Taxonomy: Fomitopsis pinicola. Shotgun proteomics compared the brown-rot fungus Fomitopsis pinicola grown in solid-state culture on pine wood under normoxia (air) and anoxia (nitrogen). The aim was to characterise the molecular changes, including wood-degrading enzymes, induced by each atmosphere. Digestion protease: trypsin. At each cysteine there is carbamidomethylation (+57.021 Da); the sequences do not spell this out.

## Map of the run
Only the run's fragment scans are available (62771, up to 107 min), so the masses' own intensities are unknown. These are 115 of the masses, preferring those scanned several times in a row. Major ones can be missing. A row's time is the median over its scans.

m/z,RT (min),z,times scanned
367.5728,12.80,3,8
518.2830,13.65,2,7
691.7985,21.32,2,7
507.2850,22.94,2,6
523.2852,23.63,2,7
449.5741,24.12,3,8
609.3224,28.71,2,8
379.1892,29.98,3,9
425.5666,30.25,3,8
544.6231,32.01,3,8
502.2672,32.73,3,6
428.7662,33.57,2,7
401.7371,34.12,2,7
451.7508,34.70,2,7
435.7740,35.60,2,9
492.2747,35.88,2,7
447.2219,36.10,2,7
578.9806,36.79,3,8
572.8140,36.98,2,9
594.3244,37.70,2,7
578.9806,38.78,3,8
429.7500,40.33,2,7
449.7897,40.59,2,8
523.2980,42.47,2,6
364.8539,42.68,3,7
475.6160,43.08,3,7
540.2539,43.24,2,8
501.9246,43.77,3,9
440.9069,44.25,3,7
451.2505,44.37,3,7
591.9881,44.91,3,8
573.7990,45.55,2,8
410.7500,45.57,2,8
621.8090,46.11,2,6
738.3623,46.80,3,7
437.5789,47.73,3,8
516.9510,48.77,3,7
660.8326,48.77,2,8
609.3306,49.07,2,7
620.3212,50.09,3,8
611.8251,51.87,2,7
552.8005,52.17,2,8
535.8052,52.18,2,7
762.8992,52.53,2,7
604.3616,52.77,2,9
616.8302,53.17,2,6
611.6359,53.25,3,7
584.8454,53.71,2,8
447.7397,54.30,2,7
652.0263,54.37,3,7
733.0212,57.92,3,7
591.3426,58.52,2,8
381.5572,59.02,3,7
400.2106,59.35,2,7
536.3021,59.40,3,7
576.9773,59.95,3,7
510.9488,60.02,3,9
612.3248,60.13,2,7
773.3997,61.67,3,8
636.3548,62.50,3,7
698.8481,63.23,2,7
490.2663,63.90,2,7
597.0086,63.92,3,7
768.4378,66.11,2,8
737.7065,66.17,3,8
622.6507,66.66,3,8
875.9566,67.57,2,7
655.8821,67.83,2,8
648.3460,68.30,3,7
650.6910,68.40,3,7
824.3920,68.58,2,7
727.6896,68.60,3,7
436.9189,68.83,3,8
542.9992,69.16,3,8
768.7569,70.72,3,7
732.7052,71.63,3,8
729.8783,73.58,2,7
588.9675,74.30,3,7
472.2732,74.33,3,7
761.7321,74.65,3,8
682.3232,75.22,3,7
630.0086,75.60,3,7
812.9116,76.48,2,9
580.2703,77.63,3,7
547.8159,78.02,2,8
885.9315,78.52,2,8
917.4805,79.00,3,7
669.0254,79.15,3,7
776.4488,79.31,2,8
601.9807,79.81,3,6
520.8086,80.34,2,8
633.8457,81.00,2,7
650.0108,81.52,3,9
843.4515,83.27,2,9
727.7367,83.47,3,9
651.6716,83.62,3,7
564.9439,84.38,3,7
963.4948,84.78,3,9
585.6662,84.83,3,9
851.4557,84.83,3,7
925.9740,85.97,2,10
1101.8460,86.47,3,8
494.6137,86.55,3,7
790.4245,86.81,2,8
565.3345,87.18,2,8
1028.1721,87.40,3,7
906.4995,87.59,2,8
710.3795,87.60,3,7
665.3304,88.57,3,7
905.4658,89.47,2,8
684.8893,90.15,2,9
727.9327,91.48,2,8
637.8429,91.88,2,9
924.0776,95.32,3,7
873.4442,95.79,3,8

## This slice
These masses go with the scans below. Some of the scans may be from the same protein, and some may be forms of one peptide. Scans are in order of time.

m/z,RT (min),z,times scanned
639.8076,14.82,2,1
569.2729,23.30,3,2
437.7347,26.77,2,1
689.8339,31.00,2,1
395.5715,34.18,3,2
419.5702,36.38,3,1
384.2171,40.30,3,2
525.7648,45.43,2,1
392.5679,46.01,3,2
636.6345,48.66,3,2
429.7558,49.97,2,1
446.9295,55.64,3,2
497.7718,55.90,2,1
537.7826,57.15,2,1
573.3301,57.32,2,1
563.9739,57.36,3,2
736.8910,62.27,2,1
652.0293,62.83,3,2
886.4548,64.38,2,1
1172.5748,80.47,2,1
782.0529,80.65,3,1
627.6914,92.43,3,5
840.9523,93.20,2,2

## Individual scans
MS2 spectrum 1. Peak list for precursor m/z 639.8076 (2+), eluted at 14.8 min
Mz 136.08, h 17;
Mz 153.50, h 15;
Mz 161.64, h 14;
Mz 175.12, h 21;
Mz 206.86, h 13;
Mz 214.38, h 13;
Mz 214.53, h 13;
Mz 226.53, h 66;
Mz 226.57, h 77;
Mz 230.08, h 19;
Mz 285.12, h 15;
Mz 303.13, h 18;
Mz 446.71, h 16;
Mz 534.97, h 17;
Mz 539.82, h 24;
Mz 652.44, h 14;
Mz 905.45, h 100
Fragment annotation:
175.12: y1
905.45: y8
303.13: b3
285.12: b3-H2O
136.08: Y immonium
Rank 1: STNAPSQSPAYR (moderate)
From: AP-3 complex subunit delta (FOMPIDRAFT_1022378, S8FYU2, Fomitopsis schrenkii), if the peptide is right

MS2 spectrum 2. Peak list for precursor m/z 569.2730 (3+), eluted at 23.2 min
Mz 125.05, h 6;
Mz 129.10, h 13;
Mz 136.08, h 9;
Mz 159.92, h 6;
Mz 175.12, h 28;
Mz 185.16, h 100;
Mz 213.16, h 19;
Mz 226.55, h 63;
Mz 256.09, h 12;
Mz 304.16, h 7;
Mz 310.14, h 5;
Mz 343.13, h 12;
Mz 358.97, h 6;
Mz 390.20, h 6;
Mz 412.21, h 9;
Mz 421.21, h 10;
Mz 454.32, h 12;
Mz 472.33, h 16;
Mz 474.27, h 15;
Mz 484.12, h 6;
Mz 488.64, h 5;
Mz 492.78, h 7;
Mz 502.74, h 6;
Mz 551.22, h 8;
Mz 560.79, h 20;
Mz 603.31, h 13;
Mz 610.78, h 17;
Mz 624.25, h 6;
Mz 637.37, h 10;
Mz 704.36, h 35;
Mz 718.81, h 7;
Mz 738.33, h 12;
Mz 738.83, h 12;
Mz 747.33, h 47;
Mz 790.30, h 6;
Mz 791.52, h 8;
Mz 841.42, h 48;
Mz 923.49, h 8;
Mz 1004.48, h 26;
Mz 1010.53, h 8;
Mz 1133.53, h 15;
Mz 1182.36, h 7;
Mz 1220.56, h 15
Fragment annotation:
175.12: y1
304.16: y2
474.27: y4
603.31: y5
704.36: y6
841.42: y7
421.21: y7^2+
1004.48: y8
502.74: y8^2+
1133.53: y9
1220.56: y10
610.78: y10^2+
718.81: y12^2+
747.33: y13^2+
213.16: b2
412.21: y7-H2O^2+
738.33: y13-H2O^2+
185.16: a2
136.08: Y immonium
738.83: y13-H2O^2+ isotope
Rank 1: LVGSESEYHTEAVER (very high)
From: Transcription factor (FOMPIDRAFT_1038218, S8DUM3, Fomitopsis schrenkii)

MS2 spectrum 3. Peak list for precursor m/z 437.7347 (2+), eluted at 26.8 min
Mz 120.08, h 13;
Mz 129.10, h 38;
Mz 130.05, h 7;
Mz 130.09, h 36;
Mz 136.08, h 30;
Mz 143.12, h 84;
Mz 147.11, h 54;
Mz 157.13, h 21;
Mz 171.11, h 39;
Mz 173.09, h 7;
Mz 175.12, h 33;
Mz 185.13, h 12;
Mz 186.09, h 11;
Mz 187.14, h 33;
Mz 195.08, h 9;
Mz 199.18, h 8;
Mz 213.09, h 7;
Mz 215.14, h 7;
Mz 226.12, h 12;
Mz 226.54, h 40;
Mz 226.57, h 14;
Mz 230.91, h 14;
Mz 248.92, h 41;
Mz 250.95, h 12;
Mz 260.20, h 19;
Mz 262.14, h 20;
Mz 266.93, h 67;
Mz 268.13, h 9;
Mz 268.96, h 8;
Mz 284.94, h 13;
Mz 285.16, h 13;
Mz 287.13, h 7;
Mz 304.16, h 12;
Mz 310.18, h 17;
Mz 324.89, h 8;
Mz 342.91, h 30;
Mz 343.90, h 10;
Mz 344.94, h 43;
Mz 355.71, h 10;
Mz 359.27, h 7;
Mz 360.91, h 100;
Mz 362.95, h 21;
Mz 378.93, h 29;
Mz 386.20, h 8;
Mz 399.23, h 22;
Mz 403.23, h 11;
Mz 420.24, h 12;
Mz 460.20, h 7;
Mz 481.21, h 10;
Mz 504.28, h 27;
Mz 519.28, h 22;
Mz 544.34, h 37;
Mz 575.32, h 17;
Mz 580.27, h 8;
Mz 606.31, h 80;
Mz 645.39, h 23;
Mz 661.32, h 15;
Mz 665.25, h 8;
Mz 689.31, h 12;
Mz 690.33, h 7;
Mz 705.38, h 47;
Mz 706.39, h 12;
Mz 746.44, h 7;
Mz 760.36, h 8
Fragment annotation:
175.12: y1
403.23: y3
504.28: y4
575.32: y5
386.20: y3-NH3
Rank 1: EGLATIDR (high)
From: Transcription factor (FOMPIDRAFT_1038218, S8DUM3, Fomitopsis schrenkii)

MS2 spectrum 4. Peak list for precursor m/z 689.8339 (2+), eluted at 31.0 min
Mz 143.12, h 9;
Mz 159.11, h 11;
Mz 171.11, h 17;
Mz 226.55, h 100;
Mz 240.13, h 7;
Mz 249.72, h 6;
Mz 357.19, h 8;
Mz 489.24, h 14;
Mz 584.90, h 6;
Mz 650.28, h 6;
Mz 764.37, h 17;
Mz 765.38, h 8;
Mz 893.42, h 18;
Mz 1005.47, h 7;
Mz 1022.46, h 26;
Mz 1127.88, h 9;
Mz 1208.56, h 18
Fragment annotation:
489.24: y4
764.37: y6
893.42: y7
1022.46: y8
1208.56: y10
171.11: b2
240.13: b3-H2O
143.12: a2
Rank 1: VASVEEFQGQER (high)
From: RNA helicase (FOMPIDRAFT_48557, S8F5C1, Fomitopsis schrenkii)

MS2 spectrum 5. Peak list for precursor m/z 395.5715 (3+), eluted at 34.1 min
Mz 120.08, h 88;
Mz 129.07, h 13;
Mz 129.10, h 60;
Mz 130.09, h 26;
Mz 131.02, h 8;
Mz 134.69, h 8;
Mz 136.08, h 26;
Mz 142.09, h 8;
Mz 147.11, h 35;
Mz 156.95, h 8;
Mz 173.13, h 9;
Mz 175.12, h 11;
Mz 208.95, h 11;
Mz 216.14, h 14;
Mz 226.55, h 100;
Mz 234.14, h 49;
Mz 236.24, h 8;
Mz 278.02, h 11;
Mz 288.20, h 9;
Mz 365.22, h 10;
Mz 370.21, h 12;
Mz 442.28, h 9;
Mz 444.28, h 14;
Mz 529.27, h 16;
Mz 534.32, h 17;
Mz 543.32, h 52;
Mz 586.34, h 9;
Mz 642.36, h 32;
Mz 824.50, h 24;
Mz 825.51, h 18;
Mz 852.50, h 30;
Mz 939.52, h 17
Fragment annotation: none made
Rank 1: not identified

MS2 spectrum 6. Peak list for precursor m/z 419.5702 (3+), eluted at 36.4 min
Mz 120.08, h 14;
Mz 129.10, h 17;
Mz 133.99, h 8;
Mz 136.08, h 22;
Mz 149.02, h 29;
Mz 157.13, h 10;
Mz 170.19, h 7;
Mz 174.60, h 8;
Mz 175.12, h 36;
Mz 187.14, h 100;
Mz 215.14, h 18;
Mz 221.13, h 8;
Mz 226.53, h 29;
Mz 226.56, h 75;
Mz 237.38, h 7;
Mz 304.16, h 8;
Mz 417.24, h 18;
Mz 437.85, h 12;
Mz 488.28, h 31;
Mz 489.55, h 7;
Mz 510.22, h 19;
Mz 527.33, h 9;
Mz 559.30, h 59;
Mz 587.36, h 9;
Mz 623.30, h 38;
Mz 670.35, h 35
Fragment annotation:
175.12: y1
304.16: y2
417.24: y3
488.28: y4
587.36: y5
670.35: b6
Rank 1: IRDAVDVALER (very high)
From: AP-3 complex subunit delta (FOMPIDRAFT_1022378, S8FYU2, Fomitopsis schrenkii)

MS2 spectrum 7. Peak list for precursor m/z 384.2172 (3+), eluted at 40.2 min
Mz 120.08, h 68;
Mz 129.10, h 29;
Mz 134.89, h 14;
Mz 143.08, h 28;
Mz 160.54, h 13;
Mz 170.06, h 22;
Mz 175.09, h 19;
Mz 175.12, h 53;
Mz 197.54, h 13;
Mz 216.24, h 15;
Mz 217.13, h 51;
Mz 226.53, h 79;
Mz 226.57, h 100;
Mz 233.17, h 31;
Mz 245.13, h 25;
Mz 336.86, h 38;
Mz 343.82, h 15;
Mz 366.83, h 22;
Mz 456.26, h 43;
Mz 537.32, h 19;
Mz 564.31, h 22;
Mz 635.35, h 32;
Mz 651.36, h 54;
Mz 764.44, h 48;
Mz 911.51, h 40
Fragment annotation:
175.12: y1
537.32: y4
651.36: y5
764.44: y6
911.51: y7
456.26: y7^2+
336.86: y8^3+
143.08: b2
217.13: y3-NH3^2+
245.13: int. PF
120.08: F immonium
Rank 1: AAPFLNSFKR (very high)
From: Transcription factor (FOMPIDRAFT_1038218, S8DUM3, Fomitopsis schrenkii)

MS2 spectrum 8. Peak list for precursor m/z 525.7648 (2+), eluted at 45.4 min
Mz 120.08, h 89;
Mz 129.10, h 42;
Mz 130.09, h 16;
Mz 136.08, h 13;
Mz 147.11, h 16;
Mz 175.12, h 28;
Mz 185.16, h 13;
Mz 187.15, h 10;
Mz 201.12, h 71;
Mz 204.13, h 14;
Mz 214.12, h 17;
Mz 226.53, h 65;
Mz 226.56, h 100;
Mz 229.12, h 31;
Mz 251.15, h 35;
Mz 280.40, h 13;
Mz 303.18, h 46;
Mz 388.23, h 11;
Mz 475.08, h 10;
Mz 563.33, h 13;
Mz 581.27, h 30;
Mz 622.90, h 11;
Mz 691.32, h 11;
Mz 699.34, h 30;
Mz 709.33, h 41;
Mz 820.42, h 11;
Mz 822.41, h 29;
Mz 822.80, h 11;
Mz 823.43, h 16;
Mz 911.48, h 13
Fragment annotation:
175.12: y1
303.18: y2
581.27: y4
709.33: y5
822.41: y6
229.12: b2
691.32: y5-H2O
201.12: a2
136.08: Y immonium
Rank 1: DLLQYDQR (very high)
From: RNA helicase (FOMPIDRAFT_48557, S8F5C1, Fomitopsis schrenkii)

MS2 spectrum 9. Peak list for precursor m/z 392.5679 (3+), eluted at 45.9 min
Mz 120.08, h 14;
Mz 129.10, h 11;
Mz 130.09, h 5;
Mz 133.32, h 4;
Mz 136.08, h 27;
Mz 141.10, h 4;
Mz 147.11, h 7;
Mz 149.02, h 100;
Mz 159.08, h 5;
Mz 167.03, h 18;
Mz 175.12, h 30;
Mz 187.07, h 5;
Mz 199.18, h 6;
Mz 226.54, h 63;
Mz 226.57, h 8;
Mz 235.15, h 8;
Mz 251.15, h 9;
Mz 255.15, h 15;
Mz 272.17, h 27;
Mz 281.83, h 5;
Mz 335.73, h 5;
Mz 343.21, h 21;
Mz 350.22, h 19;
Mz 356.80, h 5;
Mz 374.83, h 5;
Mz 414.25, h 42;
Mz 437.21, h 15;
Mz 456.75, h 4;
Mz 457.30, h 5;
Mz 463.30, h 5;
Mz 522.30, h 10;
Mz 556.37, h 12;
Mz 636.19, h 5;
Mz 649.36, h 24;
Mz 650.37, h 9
Fragment annotation:
175.12: y1
272.17: y2
343.21: y3
414.25: y4
350.22: b3
463.30: b4
649.36: b6
255.15: y2-NH3
437.21: int. HLAD
Rank 1: VLHLADIAAPR (very high)
From: Transcription factor (FOMPIDRAFT_1038218, S8DUM3, Fomitopsis schrenkii)

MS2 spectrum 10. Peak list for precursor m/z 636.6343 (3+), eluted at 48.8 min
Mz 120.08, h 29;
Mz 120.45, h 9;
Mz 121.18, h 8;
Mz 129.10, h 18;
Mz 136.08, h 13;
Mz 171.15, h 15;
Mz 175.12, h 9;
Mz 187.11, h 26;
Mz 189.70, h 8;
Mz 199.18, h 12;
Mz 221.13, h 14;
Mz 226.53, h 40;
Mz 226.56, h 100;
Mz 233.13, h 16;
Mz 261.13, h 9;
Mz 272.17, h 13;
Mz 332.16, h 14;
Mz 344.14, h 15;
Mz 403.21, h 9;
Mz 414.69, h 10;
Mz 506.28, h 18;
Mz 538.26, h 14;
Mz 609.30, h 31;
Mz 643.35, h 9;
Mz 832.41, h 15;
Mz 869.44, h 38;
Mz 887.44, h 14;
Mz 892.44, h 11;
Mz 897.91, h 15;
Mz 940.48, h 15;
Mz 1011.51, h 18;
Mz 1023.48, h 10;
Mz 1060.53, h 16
Fragment annotation:
175.12: y1
538.26: y4
609.30: y5
892.44: y7
897.91: y15^2+
643.35: b6
261.13: y4-NH3^2+
120.08: F immonium
Rank 1: LGTQSREDEPWAFESR (high)
From: Transcription factor (FOMPIDRAFT_1038218, S8DUM3, Fomitopsis schrenkii)

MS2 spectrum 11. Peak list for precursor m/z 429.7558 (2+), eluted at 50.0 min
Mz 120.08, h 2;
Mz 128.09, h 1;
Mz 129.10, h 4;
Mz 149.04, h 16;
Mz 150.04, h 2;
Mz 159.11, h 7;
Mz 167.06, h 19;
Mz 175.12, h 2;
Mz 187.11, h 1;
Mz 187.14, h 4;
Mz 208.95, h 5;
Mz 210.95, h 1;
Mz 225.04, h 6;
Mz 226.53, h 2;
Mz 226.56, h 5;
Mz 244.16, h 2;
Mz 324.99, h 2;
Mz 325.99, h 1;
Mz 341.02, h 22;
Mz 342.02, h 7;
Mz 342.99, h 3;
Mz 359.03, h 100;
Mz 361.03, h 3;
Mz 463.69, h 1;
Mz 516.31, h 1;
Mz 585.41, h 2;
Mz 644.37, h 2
Fragment annotation:
175.12: y1
516.31: y4
644.37: y5
187.14: a2
Rank 1: TLQDLIR (low) / TLQDIIR (very low)
The sequence fits with Ile and with Leu.
From: AP-3 complex subunit delta (FOMPIDRAFT_1022378, S8FYU2, Fomitopsis schrenkii)

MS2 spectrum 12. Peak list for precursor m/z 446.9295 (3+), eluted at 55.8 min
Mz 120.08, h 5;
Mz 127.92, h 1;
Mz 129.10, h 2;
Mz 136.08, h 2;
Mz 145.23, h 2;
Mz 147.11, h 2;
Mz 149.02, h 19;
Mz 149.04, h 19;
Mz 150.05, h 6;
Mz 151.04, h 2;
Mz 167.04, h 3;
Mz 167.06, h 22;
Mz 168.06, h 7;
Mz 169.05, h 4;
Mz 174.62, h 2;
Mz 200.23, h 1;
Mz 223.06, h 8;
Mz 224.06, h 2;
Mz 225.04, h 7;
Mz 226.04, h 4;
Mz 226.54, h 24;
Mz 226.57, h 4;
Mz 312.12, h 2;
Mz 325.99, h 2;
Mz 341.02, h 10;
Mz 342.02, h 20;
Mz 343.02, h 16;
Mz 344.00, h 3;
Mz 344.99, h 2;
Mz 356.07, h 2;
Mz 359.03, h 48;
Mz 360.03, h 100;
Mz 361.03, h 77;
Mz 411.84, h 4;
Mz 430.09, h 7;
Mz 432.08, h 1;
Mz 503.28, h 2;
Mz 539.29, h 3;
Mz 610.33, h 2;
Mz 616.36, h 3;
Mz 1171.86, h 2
Fragment annotation:
147.11: y1
503.28: y4
616.36: y5
539.29: b5
610.33: b6
129.10: y1-H2O
Rank 1: GRPLDAIIEQVK (high)
From: Transcription factor (FOMPIDRAFT_1038218, S8DUM3, Fomitopsis schrenkii)

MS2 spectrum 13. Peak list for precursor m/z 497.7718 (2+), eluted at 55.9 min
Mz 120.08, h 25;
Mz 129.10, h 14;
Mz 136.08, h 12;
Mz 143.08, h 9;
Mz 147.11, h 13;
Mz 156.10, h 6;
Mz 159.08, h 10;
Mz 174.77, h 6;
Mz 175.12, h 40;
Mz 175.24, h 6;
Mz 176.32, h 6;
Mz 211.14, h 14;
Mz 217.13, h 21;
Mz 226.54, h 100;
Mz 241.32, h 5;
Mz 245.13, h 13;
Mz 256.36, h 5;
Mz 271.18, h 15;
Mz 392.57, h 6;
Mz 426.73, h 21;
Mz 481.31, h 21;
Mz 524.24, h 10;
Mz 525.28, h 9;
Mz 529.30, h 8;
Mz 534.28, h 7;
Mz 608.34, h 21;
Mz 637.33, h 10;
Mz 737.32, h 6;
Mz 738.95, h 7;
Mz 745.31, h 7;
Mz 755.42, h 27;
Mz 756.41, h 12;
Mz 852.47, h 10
Against scan 7, this peptide measures about 156.10 Da lighter. The peaks in common include that scan's b2. Moved by the same mass: scan 7's y6 to 608.34 (y5 here), y7 to 755.42 (y6 here).
Fragment annotation:
147.11: y1
608.34: y5
755.42: y6
852.47: y7
426.73: y7^2+
143.08: b2
129.10: y1-H2O
120.08: F immonium
Rank 1: AAPFLNSFK (very high)
From: Transcription factor (FOMPIDRAFT_1038218, S8DUM3, Fomitopsis schrenkii)

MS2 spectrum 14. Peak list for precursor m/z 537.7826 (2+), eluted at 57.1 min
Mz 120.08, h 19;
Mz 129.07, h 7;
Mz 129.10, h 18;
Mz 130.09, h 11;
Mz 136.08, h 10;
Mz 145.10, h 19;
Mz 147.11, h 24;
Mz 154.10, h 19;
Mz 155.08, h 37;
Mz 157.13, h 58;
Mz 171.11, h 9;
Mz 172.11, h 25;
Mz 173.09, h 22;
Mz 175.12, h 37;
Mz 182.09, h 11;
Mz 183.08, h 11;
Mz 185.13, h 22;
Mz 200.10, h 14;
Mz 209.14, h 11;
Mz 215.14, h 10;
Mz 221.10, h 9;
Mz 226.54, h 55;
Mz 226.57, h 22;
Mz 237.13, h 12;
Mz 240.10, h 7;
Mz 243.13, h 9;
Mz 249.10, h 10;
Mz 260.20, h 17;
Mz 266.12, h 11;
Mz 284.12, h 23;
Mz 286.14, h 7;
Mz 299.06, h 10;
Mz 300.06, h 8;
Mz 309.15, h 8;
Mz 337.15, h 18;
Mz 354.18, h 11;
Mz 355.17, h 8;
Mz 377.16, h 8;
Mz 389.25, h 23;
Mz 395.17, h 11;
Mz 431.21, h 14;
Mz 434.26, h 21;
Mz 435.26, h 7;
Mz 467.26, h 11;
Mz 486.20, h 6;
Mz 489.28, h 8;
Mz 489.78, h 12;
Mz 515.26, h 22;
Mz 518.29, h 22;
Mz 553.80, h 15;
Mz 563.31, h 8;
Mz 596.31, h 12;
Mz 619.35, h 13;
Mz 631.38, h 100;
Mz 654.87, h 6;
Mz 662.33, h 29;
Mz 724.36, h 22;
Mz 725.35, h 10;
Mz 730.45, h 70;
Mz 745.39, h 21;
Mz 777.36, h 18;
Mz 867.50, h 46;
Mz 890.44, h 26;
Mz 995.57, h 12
Fragment annotation:
175.12: y1
515.26: y4
662.33: y5
777.36: y6
890.44: y7
185.13: b2
157.13: a2
120.08: F immonium
Rank 1: AILDFPNER (very high)
From: RNA helicase (FOMPIDRAFT_48557, S8F5C1, Fomitopsis schrenkii)
Probably co-isolated: QATAIEQHVLETLR [z=3] - b2 200.10, y3 389.25, y5 631.38, y6 730.45, y7 867.50, y8 995.57

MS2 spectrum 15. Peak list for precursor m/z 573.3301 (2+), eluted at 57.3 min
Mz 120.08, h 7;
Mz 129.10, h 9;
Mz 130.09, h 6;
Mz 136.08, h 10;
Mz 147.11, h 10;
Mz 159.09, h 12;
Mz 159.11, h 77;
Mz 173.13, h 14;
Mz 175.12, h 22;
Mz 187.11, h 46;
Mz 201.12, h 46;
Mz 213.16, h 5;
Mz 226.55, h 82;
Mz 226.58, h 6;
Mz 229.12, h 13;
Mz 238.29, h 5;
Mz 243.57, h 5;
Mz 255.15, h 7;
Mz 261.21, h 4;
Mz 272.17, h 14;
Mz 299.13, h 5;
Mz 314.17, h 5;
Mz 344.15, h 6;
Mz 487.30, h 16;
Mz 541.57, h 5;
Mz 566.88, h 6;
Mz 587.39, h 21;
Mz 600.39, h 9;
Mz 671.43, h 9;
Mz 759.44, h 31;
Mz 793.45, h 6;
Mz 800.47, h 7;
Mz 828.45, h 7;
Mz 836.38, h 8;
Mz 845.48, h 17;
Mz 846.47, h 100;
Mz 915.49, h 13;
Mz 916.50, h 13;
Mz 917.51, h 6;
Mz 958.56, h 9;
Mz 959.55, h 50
Fragment annotation:
175.12: y1
587.39: y5
759.44: y7
846.47: y8
959.55: y9
187.11: b2
159.11: a2
173.13: int. IS-CO
201.12: int. IS
213.16: int. VI
Rank 1: SVISGDSLVLR (high)
From: Transcription factor (FOMPIDRAFT_1038218, S8DUM3, Fomitopsis schrenkii)
Probably co-isolated: DLDEAIALQR [z=2] - b2 229.12, b3 344.15, y4 487.30, y5 600.39, y6 671.43, y7 800.47, y8 915.49

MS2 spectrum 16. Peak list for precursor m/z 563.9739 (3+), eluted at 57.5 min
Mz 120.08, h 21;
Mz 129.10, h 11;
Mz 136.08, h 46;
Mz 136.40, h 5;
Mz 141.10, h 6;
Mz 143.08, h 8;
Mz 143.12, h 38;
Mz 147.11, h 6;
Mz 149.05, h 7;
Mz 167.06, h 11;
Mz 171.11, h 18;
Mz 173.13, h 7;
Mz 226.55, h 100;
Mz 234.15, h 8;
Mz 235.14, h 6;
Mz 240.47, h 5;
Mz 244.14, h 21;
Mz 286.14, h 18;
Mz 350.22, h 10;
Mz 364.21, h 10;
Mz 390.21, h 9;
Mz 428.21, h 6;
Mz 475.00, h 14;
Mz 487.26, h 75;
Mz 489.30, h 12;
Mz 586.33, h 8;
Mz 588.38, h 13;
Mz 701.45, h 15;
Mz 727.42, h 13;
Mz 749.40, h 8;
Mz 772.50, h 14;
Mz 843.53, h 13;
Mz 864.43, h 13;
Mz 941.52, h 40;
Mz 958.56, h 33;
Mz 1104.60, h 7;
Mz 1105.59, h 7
Fragment annotation:
390.21: y4
487.26: y5
244.14: y5^2+
586.33: y6
749.40: y7
864.43: y8
171.11: b2
727.42: b7
364.21: b7^2+
941.52: b9
1104.60: b10
143.12: a2
120.08: F immonium
136.08: Y immonium
Rank 1: LGRFPGVVDYVPAGSR (high)
From: Transcription factor (FOMPIDRAFT_1038218, S8DUM3, Fomitopsis schrenkii)
Probably co-isolated: AVDAAIVAAVTK [z=2] - y1 147.11, b3 286.14, y5 489.30, y6 588.38, y7 701.45, y9 843.53, y10 958.56

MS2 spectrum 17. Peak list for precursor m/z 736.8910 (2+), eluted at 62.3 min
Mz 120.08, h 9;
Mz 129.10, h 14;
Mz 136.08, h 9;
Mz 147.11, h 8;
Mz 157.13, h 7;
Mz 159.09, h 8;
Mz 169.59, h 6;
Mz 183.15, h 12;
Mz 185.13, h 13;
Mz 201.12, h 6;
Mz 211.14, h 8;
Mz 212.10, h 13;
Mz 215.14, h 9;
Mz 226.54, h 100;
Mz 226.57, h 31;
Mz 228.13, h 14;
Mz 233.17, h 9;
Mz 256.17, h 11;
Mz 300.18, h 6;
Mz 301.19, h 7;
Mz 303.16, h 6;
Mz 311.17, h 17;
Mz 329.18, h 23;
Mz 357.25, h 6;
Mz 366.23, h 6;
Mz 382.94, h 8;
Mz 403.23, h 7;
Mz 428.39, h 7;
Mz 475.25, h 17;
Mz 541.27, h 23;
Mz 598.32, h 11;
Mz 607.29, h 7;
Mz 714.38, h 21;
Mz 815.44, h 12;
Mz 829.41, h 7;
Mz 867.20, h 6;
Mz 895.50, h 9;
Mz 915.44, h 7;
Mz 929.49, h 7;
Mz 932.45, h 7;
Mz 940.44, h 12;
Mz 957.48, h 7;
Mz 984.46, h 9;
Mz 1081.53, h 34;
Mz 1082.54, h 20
Fragment annotation:
147.11: y1
714.38: y6
829.41: y7
957.48: y8
185.13: b2
256.17: b3
403.23: b4
129.10: y1-H2O
940.44: y8-NH3
1081.53: b10-H2O
157.13: a2
120.08: F immonium
Rank 1: LAAFLQDPDQNLK (very high)
From: AP-3 complex subunit delta (FOMPIDRAFT_1022378, S8FYU2, Fomitopsis schrenkii)

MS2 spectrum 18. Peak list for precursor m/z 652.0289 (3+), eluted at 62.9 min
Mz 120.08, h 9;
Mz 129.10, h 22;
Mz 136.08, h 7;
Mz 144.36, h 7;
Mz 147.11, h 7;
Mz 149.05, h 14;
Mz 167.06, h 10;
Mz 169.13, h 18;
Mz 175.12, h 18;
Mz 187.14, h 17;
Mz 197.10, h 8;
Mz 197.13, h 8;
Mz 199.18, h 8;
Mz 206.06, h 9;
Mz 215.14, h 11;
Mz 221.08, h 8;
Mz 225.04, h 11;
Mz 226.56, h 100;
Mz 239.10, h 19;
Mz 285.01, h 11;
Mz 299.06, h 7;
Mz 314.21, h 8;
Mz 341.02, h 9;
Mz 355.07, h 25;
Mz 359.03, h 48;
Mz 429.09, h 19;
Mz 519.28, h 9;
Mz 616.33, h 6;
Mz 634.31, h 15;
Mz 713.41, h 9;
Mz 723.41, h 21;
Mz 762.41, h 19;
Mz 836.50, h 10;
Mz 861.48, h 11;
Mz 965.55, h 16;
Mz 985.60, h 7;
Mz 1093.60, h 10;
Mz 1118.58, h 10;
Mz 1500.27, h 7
Fragment annotation:
175.12: y1
519.28: y5
634.31: y6
762.41: y7
861.48: y8
1118.58: y10
616.33: y11^2+
723.41: b7
836.50: b8
965.55: b9
1093.60: b10
197.10: b2-NH3
Rank 1: GRPLDAIIEQVKDGSTVR (high)
From: Transcription factor (FOMPIDRAFT_1038218, S8DUM3, Fomitopsis schrenkii)

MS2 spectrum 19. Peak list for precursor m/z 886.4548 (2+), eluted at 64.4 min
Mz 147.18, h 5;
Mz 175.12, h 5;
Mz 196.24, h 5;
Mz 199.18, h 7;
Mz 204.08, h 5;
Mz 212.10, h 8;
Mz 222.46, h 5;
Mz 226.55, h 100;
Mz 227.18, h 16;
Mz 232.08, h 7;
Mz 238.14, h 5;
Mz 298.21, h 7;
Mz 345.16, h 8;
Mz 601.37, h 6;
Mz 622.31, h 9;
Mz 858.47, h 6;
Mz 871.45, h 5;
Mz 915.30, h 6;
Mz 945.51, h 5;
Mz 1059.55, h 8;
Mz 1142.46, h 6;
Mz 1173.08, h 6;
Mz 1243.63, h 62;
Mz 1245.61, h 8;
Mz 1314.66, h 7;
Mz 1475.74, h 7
Fragment annotation:
175.12: y1
601.37: y5
858.47: y8
945.51: y9
1059.55: y10
1243.63: y12
622.31: y12^2+
1314.66: y13
227.18: b2
298.21: b3
199.18: a2
204.08: int. AC-CO
232.08: int. AC
345.16: int. LAC
Rank 1: ILACAPSNSAADLLAER (moderate) / ILACAPSNSAADILAER (very low)
The sequence fits with Ile and with Leu.
From: RNA helicase (FOMPIDRAFT_48557, S8F5C1, Fomitopsis schrenkii)

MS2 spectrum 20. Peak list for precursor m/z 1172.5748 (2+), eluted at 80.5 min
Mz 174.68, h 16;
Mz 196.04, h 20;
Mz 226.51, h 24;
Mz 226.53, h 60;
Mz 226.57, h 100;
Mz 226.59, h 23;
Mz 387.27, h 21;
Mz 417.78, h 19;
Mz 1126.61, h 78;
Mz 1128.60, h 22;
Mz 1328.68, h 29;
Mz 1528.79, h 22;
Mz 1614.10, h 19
Fragment annotation:
387.27: y3
1126.61: y11
1328.68: y13
Rank 1: LFDPSDAAAQSDPAASINADLVR (low)
From: Transcription factor (FOMPIDRAFT_1038218, S8DUM3, Fomitopsis schrenkii), if the peptide is right

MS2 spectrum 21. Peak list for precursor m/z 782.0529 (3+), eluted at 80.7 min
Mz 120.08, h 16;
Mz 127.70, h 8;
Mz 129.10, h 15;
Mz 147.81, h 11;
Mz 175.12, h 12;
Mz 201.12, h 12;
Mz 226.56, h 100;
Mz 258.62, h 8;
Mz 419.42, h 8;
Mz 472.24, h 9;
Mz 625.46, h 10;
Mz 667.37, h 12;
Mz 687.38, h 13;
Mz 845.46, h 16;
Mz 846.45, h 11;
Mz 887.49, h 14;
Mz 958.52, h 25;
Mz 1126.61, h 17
Fragment annotation:
175.12: y1
687.38: y6
887.49: y8
958.52: y9
1126.61: y11
120.08: F immonium
Rank 1: LFDPSDAAAQSDPAASINADLVR (low)
From: Transcription factor (FOMPIDRAFT_1038218, S8DUM3, Fomitopsis schrenkii), if the peptide is right

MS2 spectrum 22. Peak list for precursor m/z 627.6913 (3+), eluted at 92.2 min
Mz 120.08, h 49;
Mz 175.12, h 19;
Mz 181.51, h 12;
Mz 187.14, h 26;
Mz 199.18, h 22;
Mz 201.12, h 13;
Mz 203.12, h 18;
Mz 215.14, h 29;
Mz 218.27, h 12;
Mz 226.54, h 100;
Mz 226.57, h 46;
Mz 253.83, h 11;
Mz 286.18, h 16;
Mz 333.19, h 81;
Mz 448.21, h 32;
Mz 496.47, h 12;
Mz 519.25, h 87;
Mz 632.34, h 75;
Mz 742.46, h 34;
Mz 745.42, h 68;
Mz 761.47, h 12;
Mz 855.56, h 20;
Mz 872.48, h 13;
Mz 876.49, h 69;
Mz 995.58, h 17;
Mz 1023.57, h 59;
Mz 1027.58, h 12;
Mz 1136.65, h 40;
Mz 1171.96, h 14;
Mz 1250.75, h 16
Fragment annotation:
175.12: y1
333.19: y3
448.21: y4
519.25: y5
632.34: y6
745.42: y7
761.47: b8
876.49: b9
1023.57: b10
1136.65: b11
995.58: a10
120.08: F immonium
Rank 1: AVIVHGLADFILIADGTR (very high)
From: Carboxypeptidase (FOMPIDRAFT_1123869, S8E501, Fomitopsis schrenkii)

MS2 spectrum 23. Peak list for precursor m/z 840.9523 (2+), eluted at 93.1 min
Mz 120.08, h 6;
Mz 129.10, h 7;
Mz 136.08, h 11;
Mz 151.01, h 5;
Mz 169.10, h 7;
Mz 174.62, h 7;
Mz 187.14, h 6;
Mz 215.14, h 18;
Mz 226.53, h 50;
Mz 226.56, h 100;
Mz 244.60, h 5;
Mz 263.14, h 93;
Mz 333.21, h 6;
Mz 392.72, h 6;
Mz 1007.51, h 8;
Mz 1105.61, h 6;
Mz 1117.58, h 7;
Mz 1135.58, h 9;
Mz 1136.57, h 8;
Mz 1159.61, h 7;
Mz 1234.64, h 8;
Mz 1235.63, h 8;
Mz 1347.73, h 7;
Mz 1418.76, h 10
Fragment annotation: none made
Rank 1: none found

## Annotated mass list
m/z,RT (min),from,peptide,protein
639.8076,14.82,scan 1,STNAPSQSPAYR (uncertain),"AP-3 complex subunit delta (S8FYU2), if the peptide is right"
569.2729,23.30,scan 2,LVGSESEYHTEAVER,Transcription factor (S8DUM3)
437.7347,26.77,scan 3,EGLATIDR,Transcription factor (S8DUM3)
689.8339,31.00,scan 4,VASVEEFQGQER,RNA helicase (S8F5C1)
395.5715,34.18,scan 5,unlabelled,-
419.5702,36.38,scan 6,IRDAVDVALER,AP-3 complex subunit delta (S8FYU2)
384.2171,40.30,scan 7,AAPFLNSFKR,Transcription factor (S8DUM3)
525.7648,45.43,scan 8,DLLQYDQR,RNA helicase (S8F5C1)
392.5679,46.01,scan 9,VLHLADIAAPR,Transcription factor (S8DUM3)
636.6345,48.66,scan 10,LGTQSREDEPWAFESR,Transcription factor (S8DUM3)
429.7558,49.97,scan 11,TLQDLIR (I or L uncertain),AP-3 complex subunit delta (S8FYU2)
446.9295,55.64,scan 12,GRPLDAIIEQVK,Transcription factor (S8DUM3)
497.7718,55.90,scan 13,AAPFLNSFK,Transcription factor (S8DUM3)
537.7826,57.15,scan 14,AILDFPNER,RNA helicase (S8F5C1)
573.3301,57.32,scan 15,SVISGDSLVLR,Transcription factor (S8DUM3)
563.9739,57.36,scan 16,LGRFPGVVDYVPAGSR,Transcription factor (S8DUM3)
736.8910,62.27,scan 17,LAAFLQDPDQNLK,AP-3 complex subunit delta (S8FYU2)
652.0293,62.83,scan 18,GRPLDAIIEQVKDGSTVR,Transcription factor (S8DUM3)
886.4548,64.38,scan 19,ILACAPSNSAADLLAER (I or L uncertain),RNA helicase (S8F5C1)
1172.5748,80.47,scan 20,LFDPSDAAAQSDPAASINADLVR (uncertain),"Transcription factor (S8DUM3), if the peptide is right"
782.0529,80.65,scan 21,LFDPSDAAAQSDPAASINADLVR (uncertain),"Transcription factor (S8DUM3), if the peptide is right"
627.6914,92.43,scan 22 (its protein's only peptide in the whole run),AVIVHGLADFILIADGTR,Carboxypeptidase (S8E501) (rests on one peptide)
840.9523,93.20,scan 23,unlabelled,-

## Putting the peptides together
- Scans 2, 3, 7, 9, 10, 12, 13, 15, 16 and 18: 10 peptides of Transcription factor (FOMPIDRAFT_1038218, S8DUM3, Fomitopsis schrenkii). These scans cover residues 9-19, 33-59, 167-184, 500-525, 792-806 and 855-862 of its 902 residues. Scans 20 and 21 may belong here too.
- Scans 4, 8, 14 and 19: 4 peptides of RNA helicase (FOMPIDRAFT_48557, S8F5C1, Fomitopsis schrenkii). These scans cover residues 569-585, 746-754, 858-869 and 882-889 of its 1003 residues.
- Scans 6, 11 and 17: 3 peptides of AP-3 complex subunit delta (FOMPIDRAFT_1022378, S8FYU2, Fomitopsis schrenkii). These scans cover residues 5-11, 292-304 and 568-578 of its 919 residues. Scan 1 may belong here too.